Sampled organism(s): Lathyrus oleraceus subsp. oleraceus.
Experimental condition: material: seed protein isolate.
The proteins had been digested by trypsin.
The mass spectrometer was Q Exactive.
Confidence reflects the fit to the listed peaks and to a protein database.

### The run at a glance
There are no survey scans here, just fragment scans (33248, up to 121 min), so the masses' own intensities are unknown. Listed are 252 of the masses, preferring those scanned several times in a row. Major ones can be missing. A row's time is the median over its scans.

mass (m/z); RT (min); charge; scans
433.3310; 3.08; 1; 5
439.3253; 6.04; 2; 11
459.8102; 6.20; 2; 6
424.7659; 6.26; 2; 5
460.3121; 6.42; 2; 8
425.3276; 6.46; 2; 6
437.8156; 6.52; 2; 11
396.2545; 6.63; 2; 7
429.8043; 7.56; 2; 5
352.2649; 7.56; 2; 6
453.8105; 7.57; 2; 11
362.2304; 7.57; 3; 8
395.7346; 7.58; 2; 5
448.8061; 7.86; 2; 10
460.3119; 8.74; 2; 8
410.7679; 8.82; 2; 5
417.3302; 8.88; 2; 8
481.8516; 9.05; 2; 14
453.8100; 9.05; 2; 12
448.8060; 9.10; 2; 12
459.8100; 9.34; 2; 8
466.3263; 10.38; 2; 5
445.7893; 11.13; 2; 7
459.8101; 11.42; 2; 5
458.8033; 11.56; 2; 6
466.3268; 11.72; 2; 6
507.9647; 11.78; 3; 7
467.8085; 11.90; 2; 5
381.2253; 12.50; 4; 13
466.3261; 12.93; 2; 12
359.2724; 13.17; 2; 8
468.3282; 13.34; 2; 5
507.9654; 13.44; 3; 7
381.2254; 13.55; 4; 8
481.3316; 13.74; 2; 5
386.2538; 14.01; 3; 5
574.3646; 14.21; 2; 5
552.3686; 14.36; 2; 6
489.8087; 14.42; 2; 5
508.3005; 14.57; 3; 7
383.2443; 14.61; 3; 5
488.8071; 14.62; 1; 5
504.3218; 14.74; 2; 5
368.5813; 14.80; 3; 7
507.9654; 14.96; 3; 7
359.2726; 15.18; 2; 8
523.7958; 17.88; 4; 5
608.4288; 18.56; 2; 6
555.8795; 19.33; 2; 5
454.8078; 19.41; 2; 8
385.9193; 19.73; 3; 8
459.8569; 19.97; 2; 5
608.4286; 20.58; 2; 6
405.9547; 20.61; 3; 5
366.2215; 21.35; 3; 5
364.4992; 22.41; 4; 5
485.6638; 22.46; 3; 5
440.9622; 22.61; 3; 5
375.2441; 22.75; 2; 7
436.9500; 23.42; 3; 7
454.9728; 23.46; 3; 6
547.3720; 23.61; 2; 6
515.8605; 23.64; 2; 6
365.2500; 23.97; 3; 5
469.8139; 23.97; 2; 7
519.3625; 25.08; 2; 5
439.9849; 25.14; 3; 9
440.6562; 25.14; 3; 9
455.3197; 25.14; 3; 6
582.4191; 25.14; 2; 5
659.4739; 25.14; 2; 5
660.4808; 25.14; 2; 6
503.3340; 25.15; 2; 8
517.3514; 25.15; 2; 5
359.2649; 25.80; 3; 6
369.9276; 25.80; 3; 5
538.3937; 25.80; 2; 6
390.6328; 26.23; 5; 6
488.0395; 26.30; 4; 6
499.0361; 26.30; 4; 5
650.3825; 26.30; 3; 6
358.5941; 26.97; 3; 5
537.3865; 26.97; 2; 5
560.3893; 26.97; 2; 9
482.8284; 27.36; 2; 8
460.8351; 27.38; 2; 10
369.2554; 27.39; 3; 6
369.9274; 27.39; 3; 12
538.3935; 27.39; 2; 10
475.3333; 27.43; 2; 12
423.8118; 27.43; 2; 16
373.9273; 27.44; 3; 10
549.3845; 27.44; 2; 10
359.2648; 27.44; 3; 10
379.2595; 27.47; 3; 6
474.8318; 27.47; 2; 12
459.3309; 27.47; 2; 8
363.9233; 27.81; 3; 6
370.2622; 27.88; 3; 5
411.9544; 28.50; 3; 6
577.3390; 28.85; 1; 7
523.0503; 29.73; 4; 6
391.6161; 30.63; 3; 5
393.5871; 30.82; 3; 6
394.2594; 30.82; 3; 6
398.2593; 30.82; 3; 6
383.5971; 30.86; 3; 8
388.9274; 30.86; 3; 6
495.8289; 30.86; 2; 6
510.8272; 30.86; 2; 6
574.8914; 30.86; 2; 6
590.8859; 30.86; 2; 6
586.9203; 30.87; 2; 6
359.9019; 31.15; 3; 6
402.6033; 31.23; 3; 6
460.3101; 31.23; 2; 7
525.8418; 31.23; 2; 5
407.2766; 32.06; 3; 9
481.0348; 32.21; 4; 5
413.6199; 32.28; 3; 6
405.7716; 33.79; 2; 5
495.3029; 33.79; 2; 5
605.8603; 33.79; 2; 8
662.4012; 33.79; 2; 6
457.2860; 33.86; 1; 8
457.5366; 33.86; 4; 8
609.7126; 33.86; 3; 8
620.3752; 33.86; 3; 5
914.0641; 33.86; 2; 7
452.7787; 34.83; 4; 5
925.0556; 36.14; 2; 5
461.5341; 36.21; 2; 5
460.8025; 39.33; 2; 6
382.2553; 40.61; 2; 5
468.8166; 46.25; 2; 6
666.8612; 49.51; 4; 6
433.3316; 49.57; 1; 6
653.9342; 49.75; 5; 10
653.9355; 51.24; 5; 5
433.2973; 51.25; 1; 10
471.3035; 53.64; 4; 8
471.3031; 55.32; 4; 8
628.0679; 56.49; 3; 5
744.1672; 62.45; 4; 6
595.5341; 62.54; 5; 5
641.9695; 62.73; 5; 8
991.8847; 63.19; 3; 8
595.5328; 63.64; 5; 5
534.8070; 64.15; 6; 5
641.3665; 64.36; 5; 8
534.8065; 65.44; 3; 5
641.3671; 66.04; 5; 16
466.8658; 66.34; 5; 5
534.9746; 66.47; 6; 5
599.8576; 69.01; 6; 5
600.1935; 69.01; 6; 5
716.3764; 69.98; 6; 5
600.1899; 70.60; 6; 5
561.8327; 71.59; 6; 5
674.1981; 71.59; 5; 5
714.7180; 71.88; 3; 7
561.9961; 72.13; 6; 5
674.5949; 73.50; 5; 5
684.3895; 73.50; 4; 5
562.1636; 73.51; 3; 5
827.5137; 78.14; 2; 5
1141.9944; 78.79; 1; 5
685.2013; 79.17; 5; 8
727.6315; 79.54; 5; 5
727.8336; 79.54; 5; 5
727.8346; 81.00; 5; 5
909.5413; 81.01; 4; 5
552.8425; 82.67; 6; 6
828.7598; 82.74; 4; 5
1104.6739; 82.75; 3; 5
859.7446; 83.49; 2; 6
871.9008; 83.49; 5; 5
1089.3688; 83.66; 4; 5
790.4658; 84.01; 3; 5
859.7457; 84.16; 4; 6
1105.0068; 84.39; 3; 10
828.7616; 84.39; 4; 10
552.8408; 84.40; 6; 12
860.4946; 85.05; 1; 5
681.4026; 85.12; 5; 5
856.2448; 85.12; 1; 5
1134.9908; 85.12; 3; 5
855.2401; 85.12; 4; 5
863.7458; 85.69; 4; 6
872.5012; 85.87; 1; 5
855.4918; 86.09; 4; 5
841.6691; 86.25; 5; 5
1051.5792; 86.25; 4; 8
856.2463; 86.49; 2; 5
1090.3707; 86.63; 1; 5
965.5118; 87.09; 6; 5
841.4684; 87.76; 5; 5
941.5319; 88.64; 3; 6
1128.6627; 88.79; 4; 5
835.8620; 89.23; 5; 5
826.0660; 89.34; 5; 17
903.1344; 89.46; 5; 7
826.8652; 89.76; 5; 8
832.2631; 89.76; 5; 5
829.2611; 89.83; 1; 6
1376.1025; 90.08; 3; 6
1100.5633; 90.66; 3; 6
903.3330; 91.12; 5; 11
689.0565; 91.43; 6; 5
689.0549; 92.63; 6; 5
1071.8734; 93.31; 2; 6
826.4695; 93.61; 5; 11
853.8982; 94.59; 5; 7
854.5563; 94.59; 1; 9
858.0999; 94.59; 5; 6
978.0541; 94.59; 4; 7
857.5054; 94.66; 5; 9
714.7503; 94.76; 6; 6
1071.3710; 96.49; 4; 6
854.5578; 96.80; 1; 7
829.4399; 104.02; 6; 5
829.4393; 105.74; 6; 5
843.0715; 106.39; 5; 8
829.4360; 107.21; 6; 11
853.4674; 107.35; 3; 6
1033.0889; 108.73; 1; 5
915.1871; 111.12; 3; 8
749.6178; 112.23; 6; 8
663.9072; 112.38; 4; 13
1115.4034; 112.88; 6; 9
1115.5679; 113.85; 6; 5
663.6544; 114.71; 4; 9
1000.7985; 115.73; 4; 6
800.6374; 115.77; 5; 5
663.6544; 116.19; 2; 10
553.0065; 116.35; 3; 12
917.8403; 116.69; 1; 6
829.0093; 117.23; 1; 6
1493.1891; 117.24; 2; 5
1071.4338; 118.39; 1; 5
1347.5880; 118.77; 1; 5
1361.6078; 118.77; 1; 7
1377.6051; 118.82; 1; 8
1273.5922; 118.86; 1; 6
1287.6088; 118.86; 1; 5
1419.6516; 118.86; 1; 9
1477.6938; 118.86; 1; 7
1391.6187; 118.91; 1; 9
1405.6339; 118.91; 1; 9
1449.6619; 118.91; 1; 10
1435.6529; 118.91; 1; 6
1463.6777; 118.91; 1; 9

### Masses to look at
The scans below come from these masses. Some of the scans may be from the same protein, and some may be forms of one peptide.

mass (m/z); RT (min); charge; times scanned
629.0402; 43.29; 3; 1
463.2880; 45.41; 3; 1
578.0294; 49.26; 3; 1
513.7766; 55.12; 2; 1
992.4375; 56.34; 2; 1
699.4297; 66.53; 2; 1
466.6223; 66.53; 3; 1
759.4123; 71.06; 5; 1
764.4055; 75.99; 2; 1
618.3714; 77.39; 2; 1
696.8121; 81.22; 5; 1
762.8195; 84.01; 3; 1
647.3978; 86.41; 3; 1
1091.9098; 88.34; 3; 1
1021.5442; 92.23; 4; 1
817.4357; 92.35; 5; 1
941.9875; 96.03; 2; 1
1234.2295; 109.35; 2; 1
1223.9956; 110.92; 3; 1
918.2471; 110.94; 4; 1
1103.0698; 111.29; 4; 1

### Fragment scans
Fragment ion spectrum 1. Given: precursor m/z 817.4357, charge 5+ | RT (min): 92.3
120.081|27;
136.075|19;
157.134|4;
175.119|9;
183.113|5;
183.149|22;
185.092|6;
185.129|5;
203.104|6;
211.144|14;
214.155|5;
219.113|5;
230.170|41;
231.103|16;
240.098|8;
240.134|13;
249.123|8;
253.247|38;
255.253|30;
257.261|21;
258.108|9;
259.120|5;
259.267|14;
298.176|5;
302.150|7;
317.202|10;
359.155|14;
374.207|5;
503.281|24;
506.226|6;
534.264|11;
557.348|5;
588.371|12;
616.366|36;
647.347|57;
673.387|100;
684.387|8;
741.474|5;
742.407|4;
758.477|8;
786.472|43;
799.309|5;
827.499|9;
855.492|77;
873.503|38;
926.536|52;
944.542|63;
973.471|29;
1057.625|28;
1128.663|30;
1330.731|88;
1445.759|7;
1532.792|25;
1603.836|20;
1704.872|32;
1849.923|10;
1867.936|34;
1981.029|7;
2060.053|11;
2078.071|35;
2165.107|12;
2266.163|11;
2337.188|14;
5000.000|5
Proposed peptides:
  [TMT6plex]-SWLGISALAFTEQIATSPLYTASDK[TMT6plex]PNDIGNSTR	0.99
Explained peaks:
* 175.119 = y1+
* 534.264 = y5+
* 647.347 = y6+
* 973.471 = y9+
* 1330.731 = y10+
* 1445.759 = y11+
* 1532.792 = y12+
* 1603.836 = y13+
* 1704.872 = y14+
* 1867.936 = y15+
* 1981.029 = y16+
* 2078.071 = y17+
* 2165.107 = y18+
* 2266.163 = y19+
* 2337.188 = y20+
* 317.202 = b1+
* 503.281 = b2+
* 616.366 = b3+
* 673.387 = b4+
* 786.472 = b5+
* 873.503 = b6+
* 944.542 = b7+
* 1057.625 = b8+
* 1128.663 = b9+
* 259.120 = y5-NH3++
* 1849.923 = y15-H2O+
* 2060.053 = y17-H2O+
* 855.492 = b6-H2O+
* 926.536 = b7-H2O+
* 588.371 = a3+
* 758.477 = a5+
* 157.134 = internal-AL-CO
* 183.149 = internal-PL-CO
* 185.092 = internal-SP
* 185.129 = internal-AL
* 211.144 = internal-PL
* 219.113 = internal-AF
* 240.098 = internal-EQ-H2O
* 249.123 = internal-FT
* 258.108 = internal-EQ
* 298.176 = internal-SPL
* 359.155 = internal-TEQ
* 374.207 = internal-PLY
* 506.226 = internal-FTEQ
* 684.387 = internal-DK[TMT6plex]PN
* 120.081 = imm(F)
* 136.075 = imm(Y)
* 230.170 = intact tag

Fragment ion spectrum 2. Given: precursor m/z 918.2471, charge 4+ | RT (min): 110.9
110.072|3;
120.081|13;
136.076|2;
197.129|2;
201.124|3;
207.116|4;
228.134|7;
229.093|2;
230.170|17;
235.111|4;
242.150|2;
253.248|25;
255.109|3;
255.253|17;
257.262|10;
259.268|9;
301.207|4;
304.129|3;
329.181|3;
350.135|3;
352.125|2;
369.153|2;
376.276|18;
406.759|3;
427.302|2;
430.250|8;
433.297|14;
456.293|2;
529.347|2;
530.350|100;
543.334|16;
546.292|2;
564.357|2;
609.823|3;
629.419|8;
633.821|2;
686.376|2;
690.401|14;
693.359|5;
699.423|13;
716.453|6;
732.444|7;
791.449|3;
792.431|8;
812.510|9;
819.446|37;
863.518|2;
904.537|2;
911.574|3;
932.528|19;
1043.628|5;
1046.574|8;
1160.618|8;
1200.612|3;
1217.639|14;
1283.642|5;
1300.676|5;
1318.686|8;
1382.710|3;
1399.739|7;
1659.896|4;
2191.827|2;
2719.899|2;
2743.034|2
Proposed peptides:
  [+229.1629]-AEIFELNNGTVQLLVTNLGC[+45.9877]TITSFSVPGK[+229.1629]	0.90
Explained peaks:
* 376.276 = y1+
* 433.297 = y2+
* 530.350 = y3+
* 629.419 = y4+
* 716.453 = y5+
* 863.518 = y6+
* 301.207 = b1+
* 430.250 = b2+
* 543.334 = b3+
* 690.401 = b4+
* 819.446 = b5+
* 932.528 = b6+
* 1046.574 = b7+
* 1160.618 = b8+
* 1217.639 = b9+
* 1318.686 = b10+
* 699.423 = y5-NH3+
* 1200.612 = b9-NH3+
* 1300.676 = b10-H2O+
* 1399.739 = b11-H2O+
* 791.449 = a5+
* 904.537 = a6+
* 197.129 = internal-VP
* 201.124 = internal-TV
* 228.134 = internal-LN
* 229.093 = internal-NN
* 242.150 = internal-QL
* 329.181 = internal-TVQ
* 120.081 = imm(F)
* 230.170 = intact tag

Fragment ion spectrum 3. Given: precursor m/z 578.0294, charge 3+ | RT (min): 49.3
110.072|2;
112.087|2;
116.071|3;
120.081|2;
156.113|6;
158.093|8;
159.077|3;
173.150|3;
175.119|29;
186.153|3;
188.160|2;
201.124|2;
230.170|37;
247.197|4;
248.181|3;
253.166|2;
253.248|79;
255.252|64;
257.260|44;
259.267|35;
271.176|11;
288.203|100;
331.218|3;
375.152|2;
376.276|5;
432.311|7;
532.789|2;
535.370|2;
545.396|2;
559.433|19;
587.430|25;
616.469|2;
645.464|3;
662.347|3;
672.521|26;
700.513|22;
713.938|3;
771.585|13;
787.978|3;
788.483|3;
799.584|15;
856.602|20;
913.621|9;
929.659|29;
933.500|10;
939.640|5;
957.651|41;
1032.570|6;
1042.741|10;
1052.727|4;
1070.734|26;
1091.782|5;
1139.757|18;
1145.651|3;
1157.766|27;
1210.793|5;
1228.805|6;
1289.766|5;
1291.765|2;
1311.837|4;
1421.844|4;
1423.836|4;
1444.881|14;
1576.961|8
Proposed peptides:
  [TMT6plex]-K[TMT6plex]LVGTLSATDLR	0.99
Explained peaks:
* 175.119 = y1+
* 288.203 = y2+
* 662.347 = y6+
* 933.500 = y9+
* 1032.570 = y10+
* 1145.651 = y11+
* 587.430 = b1+
* 700.513 = b2+
* 799.584 = b3+
* 856.602 = b4+
* 957.651 = b5+
* 1070.734 = b6+
* 1157.766 = b7+
* 1228.805 = b8+
* 1444.881 = b10+
* 158.093 = y1-NH3+
* 271.176 = y2-NH3+
* 939.640 = b5-H2O+
* 1052.727 = b6-H2O+
* 1139.757 = b7-H2O+
* 1210.793 = b8-H2O+
* 1311.837 = b9-H2O+
* 713.938 = b10-H2O++
* 559.433 = a1+
* 672.521 = a2+
* 771.585 = a3+
* 929.659 = a5+
* 1042.741 = a6+
* 159.077 = internal-GT
* 201.124 = internal-LS
* 375.152 = internal-SATD
* 112.087 = imm(R-NH3)
* 230.170 = intact tag

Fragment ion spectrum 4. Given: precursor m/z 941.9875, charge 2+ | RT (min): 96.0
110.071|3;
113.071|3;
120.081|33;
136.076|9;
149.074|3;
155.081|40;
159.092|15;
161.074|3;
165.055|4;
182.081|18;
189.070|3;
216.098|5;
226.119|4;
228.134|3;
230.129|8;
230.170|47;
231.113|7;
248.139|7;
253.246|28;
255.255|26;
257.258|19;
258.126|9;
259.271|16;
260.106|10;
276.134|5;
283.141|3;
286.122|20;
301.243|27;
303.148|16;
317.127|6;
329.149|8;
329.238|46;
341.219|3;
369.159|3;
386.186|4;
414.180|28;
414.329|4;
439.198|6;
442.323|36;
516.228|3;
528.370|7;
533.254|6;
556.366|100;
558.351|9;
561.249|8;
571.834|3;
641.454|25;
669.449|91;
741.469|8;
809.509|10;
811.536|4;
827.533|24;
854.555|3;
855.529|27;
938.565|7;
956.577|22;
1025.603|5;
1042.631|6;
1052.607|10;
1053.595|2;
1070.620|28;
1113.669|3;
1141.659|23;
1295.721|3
Proposed peptides:
  [TMT6plex]-VLNLWTNAPGMQFY	0.99
Explained peaks:
* 182.081 = y1+
* 329.149 = y2+
* 329.238 = b1+
* 442.323 = b2+
* 556.366 = b3+
* 669.449 = b4+
* 855.529 = b5+
* 956.577 = b6+
* 1070.620 = b7+
* 1141.659 = b8+
* 1295.721 = b10+
* 439.198 = y3-H2O+
* 938.565 = b6-H2O+
* 1052.607 = b7-H2O+
* 1053.595 = b7-NH3+
* 301.243 = a1+
* 414.329 = a2+
* 528.370 = a3+
* 641.454 = a4+
* 827.533 = a5+
* 1042.631 = a7+
* 155.081 = internal-PG
* 161.074 = internal-GM-CO
* 189.070 = internal-GM
* 216.098 = internal-TN
* 226.119 = internal-APG
* 228.134 = internal-LN
* 248.139 = internal-QF-CO
* 260.106 = internal-MQ
* 276.134 = internal-QF
* 283.141 = internal-NAP
* 286.122 = internal-PGM
* 317.127 = internal-GMQ
* 341.219 = internal-LNL
* 414.180 = internal-PGMQ
* 561.249 = internal-PGMQF
* 120.081 = imm(F)
* 136.076 = imm(Y)
* 159.092 = imm(W)
* 230.170 = intact tag

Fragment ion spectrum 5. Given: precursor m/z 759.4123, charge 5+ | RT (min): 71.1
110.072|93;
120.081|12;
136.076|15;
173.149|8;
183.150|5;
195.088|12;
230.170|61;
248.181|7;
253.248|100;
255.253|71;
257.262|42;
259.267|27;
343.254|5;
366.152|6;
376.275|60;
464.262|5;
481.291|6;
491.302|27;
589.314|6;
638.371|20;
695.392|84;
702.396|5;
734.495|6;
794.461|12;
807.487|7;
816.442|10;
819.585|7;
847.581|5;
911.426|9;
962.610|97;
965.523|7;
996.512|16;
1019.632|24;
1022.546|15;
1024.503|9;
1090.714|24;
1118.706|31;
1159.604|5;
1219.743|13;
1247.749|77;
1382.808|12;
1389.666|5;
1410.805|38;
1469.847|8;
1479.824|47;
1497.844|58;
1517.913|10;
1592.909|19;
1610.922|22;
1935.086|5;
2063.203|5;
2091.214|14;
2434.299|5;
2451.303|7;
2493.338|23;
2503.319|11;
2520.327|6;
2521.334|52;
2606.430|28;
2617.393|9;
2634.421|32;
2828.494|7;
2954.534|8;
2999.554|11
Proposed peptides:
  [+229.1629]-FK[+229.1629]LDGVEYSLPLNRPPC[+45.9877]SLHGGNVGFDK[+229.1629]	0.90
Explained peaks:
* 376.275 = y1+
* 491.302 = y2+
* 638.371 = y3+
* 695.392 = y4+
* 794.461 = y5+
* 965.523 = y7+
* 1022.546 = y8+
* 1159.604 = y9+
* 734.495 = b2+
* 847.581 = b3+
* 962.610 = b4+
* 1019.632 = b5+
* 1118.706 = b6+
* 1247.749 = b7+
* 1410.805 = b8+
* 1497.844 = b9+
* 1610.922 = b10+
* 1935.086 = b13+
* 2091.214 = b14+
* 2434.299 = b17+
* 2521.334 = b18+
* 2634.421 = b19+
* 2828.494 = b21+
* 2999.554 = b23+
* 1479.824 = b9-H2O+
* 1592.909 = b10-H2O+
* 2503.319 = b18-H2O+
* 2617.393 = b19-NH3+
* 819.585 = a3+
* 1219.743 = a7+
* 1382.808 = a8+
* 1469.847 = a9+
* 2063.203 = a14+
* 2493.338 = a18+
* 2606.430 = a19+
* 195.088 = internal-HG
* 366.152 = internal-HGGN
* 481.291 = internal-PLNR
* 110.072 = imm(H)
* 120.081 = imm(F)
* 136.076 = imm(Y)
* 230.170 = intact tag

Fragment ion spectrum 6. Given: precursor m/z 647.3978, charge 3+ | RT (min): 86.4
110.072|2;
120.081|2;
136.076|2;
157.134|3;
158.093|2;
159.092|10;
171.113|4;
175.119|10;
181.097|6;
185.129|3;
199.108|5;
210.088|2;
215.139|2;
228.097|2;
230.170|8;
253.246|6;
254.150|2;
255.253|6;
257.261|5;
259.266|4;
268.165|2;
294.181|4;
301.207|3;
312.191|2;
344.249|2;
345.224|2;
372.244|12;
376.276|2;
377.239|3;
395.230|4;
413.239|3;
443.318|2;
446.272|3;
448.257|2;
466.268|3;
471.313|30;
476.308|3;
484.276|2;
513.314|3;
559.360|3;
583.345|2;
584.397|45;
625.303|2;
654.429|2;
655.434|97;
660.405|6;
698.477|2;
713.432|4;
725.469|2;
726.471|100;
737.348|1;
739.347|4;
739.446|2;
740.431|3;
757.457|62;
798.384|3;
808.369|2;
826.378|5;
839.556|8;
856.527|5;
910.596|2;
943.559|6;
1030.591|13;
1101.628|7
Proposed peptides:
  [TMT6plex]-AAVIAAIASSVPTLTAVR	0.99
Explained peaks:
* 175.119 = y1+
* 345.224 = y3+
* 446.272 = y4+
* 559.360 = y5+
* 660.405 = y6+
* 757.457 = y7+
* 856.527 = y8+
* 943.559 = y9+
* 1030.591 = y10+
* 1101.628 = y11+
* 301.207 = b1+
* 372.244 = b2+
* 471.313 = b3+
* 584.397 = b4+
* 655.434 = b5+
* 726.471 = b6+
* 839.556 = b7+
* 910.596 = b8+
* 158.093 = y1-NH3+
* 739.446 = y7-H2O+
* 740.431 = y7-NH3+
* 344.249 = a2+
* 443.318 = a3+
* 698.477 = a6+
* 157.134 = internal-IA-CO
* 171.113 = internal-AV
* 181.097 = internal-PT-H2O
* 185.129 = internal-IA
* 199.108 = internal-PT
* 215.139 = internal-TL
* 294.181 = internal-PTL-H2O
* 312.191 = internal-PTL
* 413.239 = internal-PTLT
* 484.276 = internal-PTLTA
* 583.345 = internal-PTLTAV
* 230.170 = intact tag

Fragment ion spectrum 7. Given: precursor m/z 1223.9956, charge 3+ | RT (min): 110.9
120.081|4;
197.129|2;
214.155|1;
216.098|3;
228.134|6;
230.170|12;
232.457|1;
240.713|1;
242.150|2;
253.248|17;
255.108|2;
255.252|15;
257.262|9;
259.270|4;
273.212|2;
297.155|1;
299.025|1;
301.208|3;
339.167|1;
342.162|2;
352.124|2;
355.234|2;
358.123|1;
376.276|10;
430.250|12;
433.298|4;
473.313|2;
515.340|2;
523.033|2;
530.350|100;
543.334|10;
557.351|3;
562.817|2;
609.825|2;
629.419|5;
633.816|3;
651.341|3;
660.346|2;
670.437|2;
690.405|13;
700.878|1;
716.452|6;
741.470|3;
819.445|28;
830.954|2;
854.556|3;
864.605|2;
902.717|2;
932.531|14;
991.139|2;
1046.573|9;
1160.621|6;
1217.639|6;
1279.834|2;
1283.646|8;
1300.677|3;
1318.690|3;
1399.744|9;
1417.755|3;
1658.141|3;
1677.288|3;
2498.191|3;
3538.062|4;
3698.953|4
The same neutral mass as scan 2, in a different charge state and at about the same time. The peaks in common include that scan's b8+, b9+, b10+, y1+, y2+, y3+, y4+ and y5+.
Proposed peptides:
  [+229.1629]-AEIFELNNGTVQLLVTNLGC[+45.9877]TITSFSVPGK[+229.1629]	0.90
Explained peaks:
* 376.276 = y1+
* 433.298 = y2+
* 530.350 = y3+
* 629.419 = y4+
* 716.452 = y5+
* 301.208 = b1+
* 430.250 = b2+
* 543.334 = b3+
* 690.405 = b4+
* 819.445 = b5+
* 932.531 = b6+
* 1046.573 = b7+
* 1160.621 = b8+
* 1217.639 = b9+
* 1318.690 = b10+
* 1417.755 = b11+
* 1300.677 = b10-H2O+
* 1399.744 = b11-H2O+
* 273.212 = a1+
* 515.340 = a3+
* 197.129 = internal-VP
* 214.155 = internal-QL-CO
* 216.098 = internal-TN
* 228.134 = internal-LN
* 242.150 = internal-QL
* 355.234 = internal-QLL
* 120.081 = imm(F)
* 230.170 = intact tag

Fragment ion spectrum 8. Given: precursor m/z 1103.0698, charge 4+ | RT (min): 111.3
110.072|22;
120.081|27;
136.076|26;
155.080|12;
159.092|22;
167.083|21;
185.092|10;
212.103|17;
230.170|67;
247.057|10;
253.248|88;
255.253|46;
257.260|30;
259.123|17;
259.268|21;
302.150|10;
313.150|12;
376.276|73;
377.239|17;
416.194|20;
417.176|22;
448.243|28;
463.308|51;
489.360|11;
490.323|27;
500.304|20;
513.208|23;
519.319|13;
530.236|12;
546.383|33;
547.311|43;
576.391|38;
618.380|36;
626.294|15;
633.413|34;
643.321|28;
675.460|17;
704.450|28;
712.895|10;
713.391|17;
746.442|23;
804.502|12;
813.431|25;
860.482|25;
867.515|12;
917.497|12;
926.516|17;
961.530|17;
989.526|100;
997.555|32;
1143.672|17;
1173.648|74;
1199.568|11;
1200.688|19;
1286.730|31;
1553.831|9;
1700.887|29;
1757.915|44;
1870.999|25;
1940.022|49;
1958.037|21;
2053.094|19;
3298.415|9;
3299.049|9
Proposed peptides:
  [+229.1629]-MSVPVSSIIGHSFEGLSLWTLNPNTSLLDC[+45.9877]MEVLSK[+229.1629]	0.90
Explained peaks:
* 376.276 = y1+
* 463.308 = y2+
* 576.391 = y3+
* 675.460 = y4+
* 804.502 = y5+
* 1199.568 = y8+
* 448.243 = b2+
* 547.311 = b3+
* 917.497 = b7+
* 1143.672 = b9+
* 1200.688 = b10+
* 712.895 = b12++
* 1700.887 = b14+
* 1757.915 = b15+
* 1870.999 = b16+
* 1958.037 = b17+
* 1553.831 = b13-H2O+
* 1940.022 = b17-H2O+
* 2053.094 = b18-H2O+
* 519.319 = a3+
* 313.150 = internal-PNT
* 110.072 = imm(H)
* 120.081 = imm(F)
* 159.092 = imm(W)
* 230.170 = intact tag
* 713.391 = b12++ M+1

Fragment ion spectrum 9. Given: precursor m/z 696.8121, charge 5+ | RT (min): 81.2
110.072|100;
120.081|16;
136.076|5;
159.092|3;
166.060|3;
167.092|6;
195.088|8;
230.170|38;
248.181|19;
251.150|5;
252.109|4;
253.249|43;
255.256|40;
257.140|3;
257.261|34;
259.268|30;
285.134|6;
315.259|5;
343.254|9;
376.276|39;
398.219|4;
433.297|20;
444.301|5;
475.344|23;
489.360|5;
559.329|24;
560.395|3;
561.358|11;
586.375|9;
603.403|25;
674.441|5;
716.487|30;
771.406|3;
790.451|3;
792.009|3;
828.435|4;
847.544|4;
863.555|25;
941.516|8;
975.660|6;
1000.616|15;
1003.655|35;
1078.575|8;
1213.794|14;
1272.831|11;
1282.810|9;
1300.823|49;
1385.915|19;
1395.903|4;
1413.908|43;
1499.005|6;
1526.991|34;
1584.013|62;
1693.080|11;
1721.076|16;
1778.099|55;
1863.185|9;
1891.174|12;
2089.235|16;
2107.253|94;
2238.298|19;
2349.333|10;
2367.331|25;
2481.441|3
Proposed peptides:
  [TMT6plex]-ITTTK[TMT6plex]PLSLLGHGITDMEIHFLQVK[TMT6plex]	0.99
Explained peaks:
* 376.276 = y1+
* 475.344 = y2+
* 603.403 = y3+
* 716.487 = y4+
* 863.555 = y5+
* 1000.616 = y6+
* 343.254 = b1+
* 444.301 = b2+
* 1003.655 = b5+
* 1213.794 = b7+
* 1300.823 = b8+
* 1413.908 = b9+
* 1526.991 = b10+
* 1584.013 = b11+
* 1721.076 = b12+
* 1778.099 = b13+
* 1891.174 = b14+
* 2107.253 = b16+
* 2238.298 = b17+
* 2367.331 = b18+
* 586.375 = y3-NH3+
* 1282.810 = b8-H2O+
* 1395.903 = b9-H2O+
* 2089.235 = b16-H2O+
* 2349.333 = b18-H2O+
* 315.259 = a1+
* 975.660 = a5+
* 1272.831 = a8+
* 1385.915 = a9+
* 1499.005 = a10+
* 1693.080 = a12+
* 1863.185 = a14+
* 167.092 = internal-GH-CO
* 195.088 = internal-GH
* 251.150 = internal-IH
* 252.109 = internal-GHG
* 257.140 = internal-HF-CO
* 285.134 = internal-HF
* 398.219 = internal-IHF
* 110.072 = imm(H)
* 120.081 = imm(F)
* 230.170 = intact tag

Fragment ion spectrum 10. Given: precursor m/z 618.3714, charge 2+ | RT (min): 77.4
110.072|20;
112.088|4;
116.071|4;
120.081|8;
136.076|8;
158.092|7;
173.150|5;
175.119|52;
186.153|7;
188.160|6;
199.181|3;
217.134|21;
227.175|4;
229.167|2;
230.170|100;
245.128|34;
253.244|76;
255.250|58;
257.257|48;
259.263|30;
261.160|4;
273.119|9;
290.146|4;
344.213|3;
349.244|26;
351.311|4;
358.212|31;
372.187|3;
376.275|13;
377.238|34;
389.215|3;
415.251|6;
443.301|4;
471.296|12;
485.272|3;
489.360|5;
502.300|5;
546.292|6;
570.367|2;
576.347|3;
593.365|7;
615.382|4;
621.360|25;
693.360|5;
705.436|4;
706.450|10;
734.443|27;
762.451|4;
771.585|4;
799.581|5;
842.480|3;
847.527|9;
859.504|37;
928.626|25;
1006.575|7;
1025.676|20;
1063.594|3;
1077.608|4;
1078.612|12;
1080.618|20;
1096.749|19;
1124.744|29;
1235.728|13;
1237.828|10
Proposed peptides:
  [TMT6plex]-FPFLLVDR	0.99
Explained peaks:
* 175.119 = y1+
* 290.146 = y2+
* 389.215 = y3+
* 502.300 = y4+
* 615.382 = y5+
* 762.451 = y6+
* 859.504 = y7+
* 377.238 = b1+
* 621.360 = b3+
* 734.443 = b4+
* 847.527 = b5+
* 158.092 = y1-NH3+
* 273.119 = y2-NH3+
* 372.187 = y3-NH3+
* 485.272 = y4-NH3+
* 842.480 = y7-NH3+
* 349.244 = a1+
* 593.365 = a3+
* 706.450 = a4+
* 1235.728 = prec+
* 358.212 = internal-PFL
* 471.296 = internal-PFLL
* 570.367 = internal-PFLLV
* 112.088 = imm(R-NH3)
* 120.081 = imm(F)
* 230.170 = intact tag

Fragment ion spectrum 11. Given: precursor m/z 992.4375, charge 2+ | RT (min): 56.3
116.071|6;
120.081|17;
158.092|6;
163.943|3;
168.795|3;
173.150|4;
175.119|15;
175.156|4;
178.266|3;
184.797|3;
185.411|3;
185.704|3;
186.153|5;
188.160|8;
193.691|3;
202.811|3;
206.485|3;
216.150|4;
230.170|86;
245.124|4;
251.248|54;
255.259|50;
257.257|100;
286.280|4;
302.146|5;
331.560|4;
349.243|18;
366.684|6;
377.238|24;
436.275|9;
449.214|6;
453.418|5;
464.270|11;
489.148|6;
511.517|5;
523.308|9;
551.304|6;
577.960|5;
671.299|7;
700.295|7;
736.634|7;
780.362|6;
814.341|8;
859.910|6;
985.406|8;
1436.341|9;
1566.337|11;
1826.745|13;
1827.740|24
Proposed peptides:
  [+229.1629]-FSSC[+45.9877]GGGGGSFGAGGGFGSR	0.90
Explained peaks:
* 175.119 = y1+
* 377.238 = b1+
* 464.270 = b2+
* 551.304 = b3+
* 700.295 = b4+
* 814.341 = b6+
* 985.406 = b9+
* 158.092 = y1-NH3+
* 245.124 = y2-NH3+
* 302.146 = y3-NH3+
* 449.214 = y4-NH3+
* 349.243 = a1+
* 436.275 = a2+
* 523.308 = a3+
* 120.081 = imm(F)
* 230.170 = intact tag

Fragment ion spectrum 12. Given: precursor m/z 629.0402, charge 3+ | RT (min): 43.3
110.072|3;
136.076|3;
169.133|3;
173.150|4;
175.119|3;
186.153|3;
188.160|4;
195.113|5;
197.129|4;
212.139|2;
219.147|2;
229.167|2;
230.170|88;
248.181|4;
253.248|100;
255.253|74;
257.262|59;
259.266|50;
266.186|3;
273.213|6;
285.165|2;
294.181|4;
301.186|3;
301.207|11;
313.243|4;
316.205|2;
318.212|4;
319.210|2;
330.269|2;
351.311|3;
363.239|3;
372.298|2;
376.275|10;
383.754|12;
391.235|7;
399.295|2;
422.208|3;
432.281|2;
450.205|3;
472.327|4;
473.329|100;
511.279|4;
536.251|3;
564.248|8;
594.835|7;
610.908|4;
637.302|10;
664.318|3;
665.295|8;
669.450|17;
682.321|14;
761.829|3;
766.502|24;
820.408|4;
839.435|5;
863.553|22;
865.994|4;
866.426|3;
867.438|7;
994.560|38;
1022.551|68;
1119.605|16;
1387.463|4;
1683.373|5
Proposed peptides:
  [+229.1629]-AC[+45.9877]NTK[+229.1629]PPPVPK[+229.1629]	0.90
Explained peaks:
* 376.275 = y1+
* 473.329 = y2+
* 669.450 = y4+
* 766.502 = y5+
* 383.754 = y5++
* 863.553 = y6+
* 432.281 = y6++
* 610.908 = y7++
* 301.207 = b1+
* 450.205 = b2+
* 564.248 = b3+
* 665.295 = b4+
* 1022.551 = b5+
* 1119.605 = b6+
* 273.213 = a1+
* 422.208 = a2+
* 536.251 = a3+
* 637.302 = a4+
* 994.560 = a5+
* 294.181 = internal-PPV
* 391.235 = internal-PPPV
* 230.170 = intact tag

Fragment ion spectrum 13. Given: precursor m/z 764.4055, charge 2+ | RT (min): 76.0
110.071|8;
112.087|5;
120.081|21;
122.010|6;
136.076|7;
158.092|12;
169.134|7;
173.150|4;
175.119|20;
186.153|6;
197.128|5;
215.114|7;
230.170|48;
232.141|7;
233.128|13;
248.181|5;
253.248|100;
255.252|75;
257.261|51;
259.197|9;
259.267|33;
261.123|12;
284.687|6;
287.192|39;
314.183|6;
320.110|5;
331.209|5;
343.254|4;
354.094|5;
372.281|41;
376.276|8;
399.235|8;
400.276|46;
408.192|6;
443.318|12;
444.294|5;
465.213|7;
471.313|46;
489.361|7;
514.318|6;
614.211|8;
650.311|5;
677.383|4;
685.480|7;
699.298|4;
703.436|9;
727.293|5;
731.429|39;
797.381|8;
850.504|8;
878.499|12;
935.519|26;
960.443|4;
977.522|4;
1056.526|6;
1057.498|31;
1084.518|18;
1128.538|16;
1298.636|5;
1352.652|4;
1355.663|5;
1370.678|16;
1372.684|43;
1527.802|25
Proposed peptides:
  [+229.1629]-GLAPYFGC[+45.9877]IVGR	0.90
Explained peaks:
* 175.119 = y1+
* 232.141 = y2+
* 331.209 = y3+
* 444.294 = y4+
* 650.311 = y6+
* 797.381 = y7+
* 960.443 = y8+
* 1057.498 = y9+
* 1128.538 = y10+
* 287.192 = b1+
* 400.276 = b2+
* 471.313 = b3+
* 731.429 = b5+
* 878.499 = b6+
* 935.519 = b7+
* 1084.518 = b8+
* 158.092 = y1-NH3+
* 215.114 = y2-NH3+
* 314.183 = y3-NH3+
* 259.197 = a1+
* 372.281 = a2+
* 443.318 = a3+
* 703.436 = a5+
* 850.504 = a6+
* 1056.526 = a8+
* 1527.802 = prec+
* 233.128 = internal-PY-CO
* 261.123 = internal-PY
* 320.110 = internal-GC[+45.9877]I
* 354.094 = internal-FGC[+45.9877]
* 408.192 = internal-PYF
* 465.213 = internal-PYFG
* 614.211 = internal-PYFGC[+45.9877]
* 727.293 = internal-PYFGC[+45.9877]I
* 112.087 = imm(R-NH3)
* 120.081 = imm(F)
* 136.076 = imm(Y)
* 230.170 = intact tag

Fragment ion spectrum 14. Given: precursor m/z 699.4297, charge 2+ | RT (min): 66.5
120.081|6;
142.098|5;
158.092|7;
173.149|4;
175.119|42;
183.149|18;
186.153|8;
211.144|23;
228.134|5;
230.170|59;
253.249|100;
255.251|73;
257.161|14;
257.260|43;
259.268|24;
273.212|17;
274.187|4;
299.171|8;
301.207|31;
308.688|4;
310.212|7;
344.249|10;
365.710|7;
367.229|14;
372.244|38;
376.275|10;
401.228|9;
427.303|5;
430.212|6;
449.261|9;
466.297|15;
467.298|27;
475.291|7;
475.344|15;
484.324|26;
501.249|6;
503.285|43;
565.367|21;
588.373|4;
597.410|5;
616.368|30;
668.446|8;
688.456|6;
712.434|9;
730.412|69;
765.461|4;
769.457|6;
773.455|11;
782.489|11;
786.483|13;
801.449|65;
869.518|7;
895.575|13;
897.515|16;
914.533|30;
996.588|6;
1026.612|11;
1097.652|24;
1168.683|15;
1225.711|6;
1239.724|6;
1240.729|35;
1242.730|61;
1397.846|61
Proposed peptides:
  [TMT6plex]-AAMLNALPIVR	0.99
Explained peaks:
* 175.119 = y1+
* 274.187 = y2+
* 484.324 = y4+
* 597.410 = y5+
* 668.446 = y6+
* 782.489 = y7+
* 895.575 = y8+
* 1026.612 = y9+
* 1097.652 = y10+
* 301.207 = b1+
* 372.244 = b2+
* 503.285 = b3+
* 616.368 = b4+
* 730.412 = b5+
* 801.449 = b6+
* 914.533 = b7+
* 158.092 = y1-NH3+
* 257.161 = y2-NH3+
* 467.298 = y4-NH3+
* 765.461 = y7-NH3+
* 897.515 = b7-NH3+
* 273.212 = a1+
* 344.249 = a2+
* 475.291 = a3+
* 588.373 = a4+
* 773.455 = a6+
* 1397.846 = prec+
* 183.149 = internal-LP-CO
* 211.144 = internal-LP
* 228.134 = internal-LN
* 299.171 = internal-LNA
* 310.212 = internal-PIV
* 430.212 = internal-AMLN
* 230.170 = intact tag

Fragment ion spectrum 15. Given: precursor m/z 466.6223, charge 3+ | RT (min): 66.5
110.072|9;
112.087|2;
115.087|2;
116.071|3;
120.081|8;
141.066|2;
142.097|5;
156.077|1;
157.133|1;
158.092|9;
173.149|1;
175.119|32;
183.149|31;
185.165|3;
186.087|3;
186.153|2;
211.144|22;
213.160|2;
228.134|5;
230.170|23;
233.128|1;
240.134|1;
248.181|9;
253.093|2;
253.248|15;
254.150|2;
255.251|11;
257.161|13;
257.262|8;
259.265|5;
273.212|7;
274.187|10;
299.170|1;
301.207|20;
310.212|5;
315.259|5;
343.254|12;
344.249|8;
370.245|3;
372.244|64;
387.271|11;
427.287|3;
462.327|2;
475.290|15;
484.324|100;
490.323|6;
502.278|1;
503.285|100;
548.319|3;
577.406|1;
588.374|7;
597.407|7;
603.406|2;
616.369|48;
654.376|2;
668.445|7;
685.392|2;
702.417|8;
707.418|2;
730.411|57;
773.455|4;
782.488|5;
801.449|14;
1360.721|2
Same neutral mass as scan 14, at another charge and at about the same time. Recurring here: scan 14's b5+, b6+, y1+, y2+, y4+, y5+, y6+ and y7+.
Proposed peptides:
  [TMT6plex]-AAMLNALPIVR	0.99
Explained peaks:
* 175.119 = y1+
* 274.187 = y2+
* 387.271 = y3+
* 484.324 = y4+
* 597.407 = y5+
* 668.445 = y6+
* 782.488 = y7+
* 301.207 = b1+
* 372.244 = b2+
* 503.285 = b3+
* 616.369 = b4+
* 730.411 = b5+
* 801.449 = b6+
* 158.092 = y1-NH3+
* 257.161 = y2-NH3+
* 370.245 = y3-NH3+
* 273.212 = a1+
* 344.249 = a2+
* 475.290 = a3+
* 588.374 = a4+
* 702.417 = a5+
* 773.455 = a6+
* 183.149 = internal-LP-CO
* 185.165 = internal-IV-CO
* 186.087 = internal-NA
* 211.144 = internal-LP
* 213.160 = internal-IV
* 228.134 = internal-LN
* 299.170 = internal-LNA
* 310.212 = internal-PIV
* 112.087 = imm(R-NH3)
* 230.170 = intact tag

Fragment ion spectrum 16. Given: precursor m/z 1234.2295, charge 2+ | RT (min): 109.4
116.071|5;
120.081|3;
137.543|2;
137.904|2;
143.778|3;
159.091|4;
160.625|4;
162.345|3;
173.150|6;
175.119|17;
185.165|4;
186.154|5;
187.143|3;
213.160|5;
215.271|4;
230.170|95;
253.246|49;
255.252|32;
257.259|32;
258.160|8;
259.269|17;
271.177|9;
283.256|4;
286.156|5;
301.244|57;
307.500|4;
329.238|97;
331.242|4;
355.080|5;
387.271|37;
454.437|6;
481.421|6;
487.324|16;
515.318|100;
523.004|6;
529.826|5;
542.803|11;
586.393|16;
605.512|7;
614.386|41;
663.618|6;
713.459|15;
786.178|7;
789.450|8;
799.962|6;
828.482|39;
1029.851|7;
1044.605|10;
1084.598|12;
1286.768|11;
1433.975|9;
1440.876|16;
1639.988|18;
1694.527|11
Proposed peptides:
  [TMT6plex]-VWVVDQAGLLIGVVSLSDVIR	0.99
Explained peaks:
* 175.119 = y1+
* 387.271 = y3+
* 789.450 = y7+
* 1044.605 = y10+
* 1440.876 = y14+
* 1639.988 = y16+
* 329.238 = b1+
* 515.318 = b2+
* 614.386 = b3+
* 713.459 = b4+
* 828.482 = b5+
* 1084.598 = b8+
* 271.177 = y2-NH3+
* 301.244 = a1+
* 487.324 = a2+
* 586.393 = a3+
* 185.165 = internal-VI-CO
* 213.160 = internal-VI
* 258.160 = internal-WV-CO
* 286.156 = internal-WV
* 159.091 = imm(W)
* 230.170 = intact tag

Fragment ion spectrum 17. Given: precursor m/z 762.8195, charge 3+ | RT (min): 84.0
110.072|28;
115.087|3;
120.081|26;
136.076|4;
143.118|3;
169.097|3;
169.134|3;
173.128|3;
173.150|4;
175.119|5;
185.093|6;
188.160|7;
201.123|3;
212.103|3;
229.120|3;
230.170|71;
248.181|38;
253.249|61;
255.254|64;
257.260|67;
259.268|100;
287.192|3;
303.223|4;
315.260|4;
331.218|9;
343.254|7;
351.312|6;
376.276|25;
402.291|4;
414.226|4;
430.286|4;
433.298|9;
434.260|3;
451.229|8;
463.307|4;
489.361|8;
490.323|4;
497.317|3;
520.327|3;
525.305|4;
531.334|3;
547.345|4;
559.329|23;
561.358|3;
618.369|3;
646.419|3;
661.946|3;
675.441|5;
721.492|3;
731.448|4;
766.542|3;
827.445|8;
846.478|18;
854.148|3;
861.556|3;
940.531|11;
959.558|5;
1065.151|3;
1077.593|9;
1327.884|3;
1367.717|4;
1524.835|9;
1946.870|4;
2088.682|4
Proposed peptides: no peptide assigned

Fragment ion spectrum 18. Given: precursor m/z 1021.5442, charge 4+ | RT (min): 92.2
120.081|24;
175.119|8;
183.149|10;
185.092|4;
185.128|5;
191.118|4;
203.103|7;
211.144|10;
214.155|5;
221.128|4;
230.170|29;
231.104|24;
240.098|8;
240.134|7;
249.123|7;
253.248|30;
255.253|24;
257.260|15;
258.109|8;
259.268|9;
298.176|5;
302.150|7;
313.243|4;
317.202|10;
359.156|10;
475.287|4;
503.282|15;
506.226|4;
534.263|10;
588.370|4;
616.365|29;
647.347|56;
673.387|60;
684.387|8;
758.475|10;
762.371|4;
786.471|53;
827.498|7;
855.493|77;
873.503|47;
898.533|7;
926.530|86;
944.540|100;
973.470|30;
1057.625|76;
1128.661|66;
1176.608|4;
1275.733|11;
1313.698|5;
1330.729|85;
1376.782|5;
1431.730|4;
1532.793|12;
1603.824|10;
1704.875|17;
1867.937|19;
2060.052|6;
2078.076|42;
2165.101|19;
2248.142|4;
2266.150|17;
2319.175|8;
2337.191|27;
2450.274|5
The same neutral mass as scan 1, at another charge and at about the same time. Shared peaks include that scan's y12+, y13+, y14+, y15+, y17+, y18+, y19+ and y20+.
Proposed peptides:
  [TMT6plex]-SWLGISALAFTEQIATSPLYTASDK[TMT6plex]PNDIGNSTR	0.99
Explained peaks:
* 175.119 = y1+
* 534.263 = y5+
* 647.347 = y6+
* 762.371 = y7+
* 973.470 = y9+
* 1330.729 = y10+
* 1532.793 = y12+
* 1603.824 = y13+
* 1704.875 = y14+
* 1867.937 = y15+
* 2078.076 = y17+
* 2165.101 = y18+
* 2266.150 = y19+
* 2337.191 = y20+
* 2450.274 = y21+
* 317.202 = b1+
* 503.282 = b2+
* 616.365 = b3+
* 673.387 = b4+
* 786.471 = b5+
* 873.503 = b6+
* 944.540 = b7+
* 1057.625 = b8+
* 1128.661 = b9+
* 1275.733 = b10+
* 1376.782 = b11+
* 1313.698 = y10-NH3+
* 2060.052 = y17-H2O+
* 2248.142 = y19-H2O+
* 2319.175 = y20-H2O+
* 855.493 = b6-H2O+
* 926.530 = b7-H2O+
* 475.287 = a2+
* 588.370 = a3+
* 758.475 = a5+
* 183.149 = internal-PL-CO
* 185.092 = internal-SP
* 185.128 = internal-AL
* 211.144 = internal-PL
* 221.128 = internal-FT-CO
* 240.098 = internal-EQ-H2O
* 249.123 = internal-FT
* 258.109 = internal-EQ
* 298.176 = internal-SPL
* 359.156 = internal-TEQ
* 506.226 = internal-FTEQ
* 684.387 = internal-DK[TMT6plex]PN
* 120.081 = imm(F)
* 230.170 = intact tag

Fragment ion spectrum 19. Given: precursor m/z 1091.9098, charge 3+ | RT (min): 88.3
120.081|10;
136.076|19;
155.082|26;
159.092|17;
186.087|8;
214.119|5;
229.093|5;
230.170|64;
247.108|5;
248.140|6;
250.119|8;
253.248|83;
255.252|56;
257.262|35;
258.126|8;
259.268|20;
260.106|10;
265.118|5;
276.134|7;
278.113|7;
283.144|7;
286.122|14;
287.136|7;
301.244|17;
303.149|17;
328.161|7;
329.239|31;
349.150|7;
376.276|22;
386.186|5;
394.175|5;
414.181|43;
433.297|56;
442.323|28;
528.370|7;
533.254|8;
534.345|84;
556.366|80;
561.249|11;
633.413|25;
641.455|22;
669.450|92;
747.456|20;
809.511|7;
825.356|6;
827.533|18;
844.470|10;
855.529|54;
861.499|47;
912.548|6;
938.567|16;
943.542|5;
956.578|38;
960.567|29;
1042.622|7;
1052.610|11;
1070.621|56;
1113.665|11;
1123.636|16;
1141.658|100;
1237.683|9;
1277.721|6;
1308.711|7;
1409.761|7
Relative to scan 4, the neutral mass is about 1390.75 Da heavier. The peaks in common include that scan's b1+, b2+, b3+, b4+, b5+, b6+, b7+ and b8+.
Proposed peptides:
  [TMT6plex]-VLNLWTNAPGMQFYTANYVNNVTGK[TMT6plex]	0.99
Explained peaks:
* 376.276 = y1+
* 433.297 = y2+
* 534.345 = y3+
* 633.413 = y4+
* 747.456 = y5+
* 861.499 = y6+
* 960.567 = y7+
* 1123.636 = y8+
* 1237.683 = y9+
* 1308.711 = y10+
* 1409.761 = y11+
* 329.239 = b1+
* 442.323 = b2+
* 556.366 = b3+
* 669.450 = b4+
* 855.529 = b5+
* 956.578 = b6+
* 1070.621 = b7+
* 1141.658 = b8+
* 844.470 = y6-NH3+
* 943.542 = y7-NH3+
* 938.567 = b6-H2O+
* 1052.610 = b7-H2O+
* 1277.721 = b10-H2O+
* 301.244 = a1+
* 528.370 = a3+
* 641.455 = a4+
* 827.533 = a5+
* 1042.622 = a7+
* 1113.665 = a8+
* 155.082 = internal-PG
* 186.087 = internal-NA
* 214.119 = internal-VN
* 229.093 = internal-NN
* 247.108 = internal-YT-H2O
* 248.140 = internal-QF-CO
* 250.119 = internal-NY-CO
* 260.106 = internal-MQ
* 265.118 = internal-YT
* 276.134 = internal-QF
* 278.113 = internal-NY
* 286.122 = internal-PGM
* 287.136 = internal-TNA
* 328.161 = internal-VNN
* 349.150 = internal-ANY
* 414.181 = internal-PGMQ
* 561.249 = internal-PGMQF
* 120.081 = imm(F)
* 136.076 = imm(Y)
* 159.092 = imm(W)
* 230.170 = intact tag

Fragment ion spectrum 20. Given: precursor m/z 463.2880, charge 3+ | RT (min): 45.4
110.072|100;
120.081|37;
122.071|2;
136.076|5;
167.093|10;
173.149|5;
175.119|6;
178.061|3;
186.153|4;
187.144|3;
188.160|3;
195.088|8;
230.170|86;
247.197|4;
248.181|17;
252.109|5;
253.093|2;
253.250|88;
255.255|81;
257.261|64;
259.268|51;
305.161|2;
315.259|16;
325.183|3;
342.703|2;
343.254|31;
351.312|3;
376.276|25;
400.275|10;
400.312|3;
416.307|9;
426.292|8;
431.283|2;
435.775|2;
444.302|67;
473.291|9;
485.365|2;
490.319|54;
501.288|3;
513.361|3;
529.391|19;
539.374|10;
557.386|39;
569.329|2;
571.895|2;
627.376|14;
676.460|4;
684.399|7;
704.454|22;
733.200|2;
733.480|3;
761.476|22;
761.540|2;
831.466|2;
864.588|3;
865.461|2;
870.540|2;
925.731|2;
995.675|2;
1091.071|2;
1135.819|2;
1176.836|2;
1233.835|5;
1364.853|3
Proposed peptides:
  [TMT6plex]-LTIFGHNK[TMT6plex]	0.99
Explained peaks:
* 376.276 = y1+
* 490.319 = y2+
* 627.376 = y3+
* 684.399 = y4+
* 342.703 = y4++
* 831.466 = y5+
* 343.254 = b1+
* 444.302 = b2+
* 557.386 = b3+
* 704.454 = b4+
* 761.476 = b5+
* 473.291 = y2-NH3+
* 426.292 = b2-H2O+
* 539.374 = b3-H2O+
* 315.259 = a1+
* 416.307 = a2+
* 529.391 = a3+
* 676.460 = a4+
* 733.480 = a5+
* 167.093 = internal-GH-CO
* 195.088 = internal-GH
* 252.109 = internal-HN
* 110.072 = imm(H)
* 120.081 = imm(F)
* 230.170 = intact tag

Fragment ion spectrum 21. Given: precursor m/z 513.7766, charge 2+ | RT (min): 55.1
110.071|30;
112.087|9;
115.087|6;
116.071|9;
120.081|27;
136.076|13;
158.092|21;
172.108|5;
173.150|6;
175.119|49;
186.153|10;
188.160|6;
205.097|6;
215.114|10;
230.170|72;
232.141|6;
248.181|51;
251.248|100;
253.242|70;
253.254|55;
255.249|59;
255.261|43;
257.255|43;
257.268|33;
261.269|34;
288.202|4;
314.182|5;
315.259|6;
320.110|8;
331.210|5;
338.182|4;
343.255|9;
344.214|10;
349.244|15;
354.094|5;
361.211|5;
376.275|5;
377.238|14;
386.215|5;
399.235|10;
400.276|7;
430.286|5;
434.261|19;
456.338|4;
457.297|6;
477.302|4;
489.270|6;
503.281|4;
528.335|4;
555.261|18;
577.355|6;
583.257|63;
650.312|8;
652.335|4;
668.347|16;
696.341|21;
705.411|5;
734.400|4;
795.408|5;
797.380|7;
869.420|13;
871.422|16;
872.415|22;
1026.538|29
Relative to scan 13, the neutral mass is about 501.26 Da lighter. Recurring here: scan 13's y1+, y2+, y3+ and y6+. Shifted by that mass: scan 13's b6+ to 377.238 (b1+ here), b7+ to 434.261 (b2+ here), b8+ to 583.257 (b3+ here).
Proposed peptides:
  [+229.1629]-FGC[+45.9877]IVGR	0.85
Explained peaks:
* 175.119 = y1+
* 232.141 = y2+
* 331.210 = y3+
* 650.312 = y6+
* 377.238 = b1+
* 434.261 = b2+
* 583.257 = b3+
* 696.341 = b4+
* 795.408 = b5+
* 158.092 = y1-NH3+
* 215.114 = y2-NH3+
* 314.182 = y3-NH3+
* 349.244 = a1+
* 555.261 = a3+
* 668.347 = a4+
* 1026.538 = prec+
* 320.110 = internal-GC[+45.9877]I
* 112.087 = imm(R-NH3)
* 120.081 = imm(F)
* 230.170 = intact tag

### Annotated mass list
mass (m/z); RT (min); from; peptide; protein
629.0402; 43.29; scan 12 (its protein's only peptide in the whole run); [+229.1629]-AC[+45.9877]NTK[+229.1629]PPPVPK[+229.1629]; Saposin B-type domain-containing protein (A0A9D4YM86) (rests on one peptide)
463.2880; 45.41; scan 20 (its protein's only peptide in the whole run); [TMT6plex]-LTIFGHNK[TMT6plex]; Plasma membrane ATPase (A0A9D4X9E1) (rests on one peptide)
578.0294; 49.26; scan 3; [TMT6plex]-K[TMT6plex]LVGTLSATDLR; CBS domain-containing protein (A0A9D4X4N2)
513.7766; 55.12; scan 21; [+229.1629]-FGC[+45.9877]IVGR; Aldose 1-epimerase (A0A9D4YN18)
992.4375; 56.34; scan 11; [+229.1629]-FSSC[+45.9877]GGGGGSFGAGGGFGSR; KRT1 of Homo sapiens (or a close relative), a contaminant
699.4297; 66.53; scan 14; [TMT6plex]-AAMLNALPIVR; CBS domain-containing protein (A0A9D4X4N2)
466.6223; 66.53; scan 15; [TMT6plex]-AAMLNALPIVR; CBS domain-containing protein (A0A9D4X4N2)
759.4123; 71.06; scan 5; [+229.1629]-FK[+229.1629]LDGVEYSLPLNRPPC[+45.9877]SLHGGNVGFDK[+229.1629]; Aldose 1-epimerase (A0A9D4YN18)
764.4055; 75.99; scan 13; [+229.1629]-GLAPYFGC[+45.9877]IVGR; Aldose 1-epimerase (A0A9D4YN18)
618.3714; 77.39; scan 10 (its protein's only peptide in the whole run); [TMT6plex]-FPFLLVDR; 3-hydroxyacyl-[acyl-carrier-protein] dehydratase (A0A9D4VLV9) (rests on one peptide)
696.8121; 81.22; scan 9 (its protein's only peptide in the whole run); [TMT6plex]-ITTTK[TMT6plex]PLSLLGHGITDMEIHFLQVK[TMT6plex]; Chalcone-flavonone isomerase family protein (A0A9D5AEJ6) (rests on one peptide)
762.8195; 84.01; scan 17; unlabelled; -
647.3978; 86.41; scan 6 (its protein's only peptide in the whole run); [TMT6plex]-AAVIAAIASSVPTLTAVR; Early nodulin-93 (A0A9D4W4H6) (rests on one peptide)
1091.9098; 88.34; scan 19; [TMT6plex]-VLNLWTNAPGMQFYTANYVNNVTGK[TMT6plex]; Aldose 1-epimerase (A0A9D4YN18)
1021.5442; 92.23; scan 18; [TMT6plex]-SWLGISALAFTEQIATSPLYTASDK[TMT6plex]PNDIGNSTR; CBS domain-containing protein (A0A9D4X4N2)
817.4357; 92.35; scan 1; [TMT6plex]-SWLGISALAFTEQIATSPLYTASDK[TMT6plex]PNDIGNSTR; CBS domain-containing protein (A0A9D4X4N2)
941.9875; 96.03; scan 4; [TMT6plex]-VLNLWTNAPGMQFY; Aldose 1-epimerase (A0A9D4YN18)
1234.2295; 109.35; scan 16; [TMT6plex]-VWVVDQAGLLIGVVSLSDVIR; CBS domain-containing protein (A0A9D4X4N2)
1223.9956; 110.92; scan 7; [+229.1629]-AEIFELNNGTVQLLVTNLGC[+45.9877]TITSFSVPGK[+229.1629]; Aldose 1-epimerase (A0A9D4YN18)
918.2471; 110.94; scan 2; [+229.1629]-AEIFELNNGTVQLLVTNLGC[+45.9877]TITSFSVPGK[+229.1629]; Aldose 1-epimerase (A0A9D4YN18)
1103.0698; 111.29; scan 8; [+229.1629]-MSVPVSSIIGHSFEGLSLWTLNPNTSLLDC[+45.9877]MEVLSK[+229.1629]; CBS domain-containing protein (A0A9D4X4N2)

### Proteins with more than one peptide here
- Scans 1, 3, 8, 14, 15, 16 and 18: 5 peptides of CBS domain-containing protein (KIW84_058323, A0A9D4X4N2). These scans cover residues 125-160, 247-257, 276-287, 296-329 and 355-375 of its 387 residues.
- Scans 2, 4, 5, 7, 13, 19 and 21: 6 peptides of Aldose 1-epimerase (KIW84_010805, A0A9D4YN18). These scans cover residues 8-37, 57-68, 78-105 and 262-286 of its 335 residues.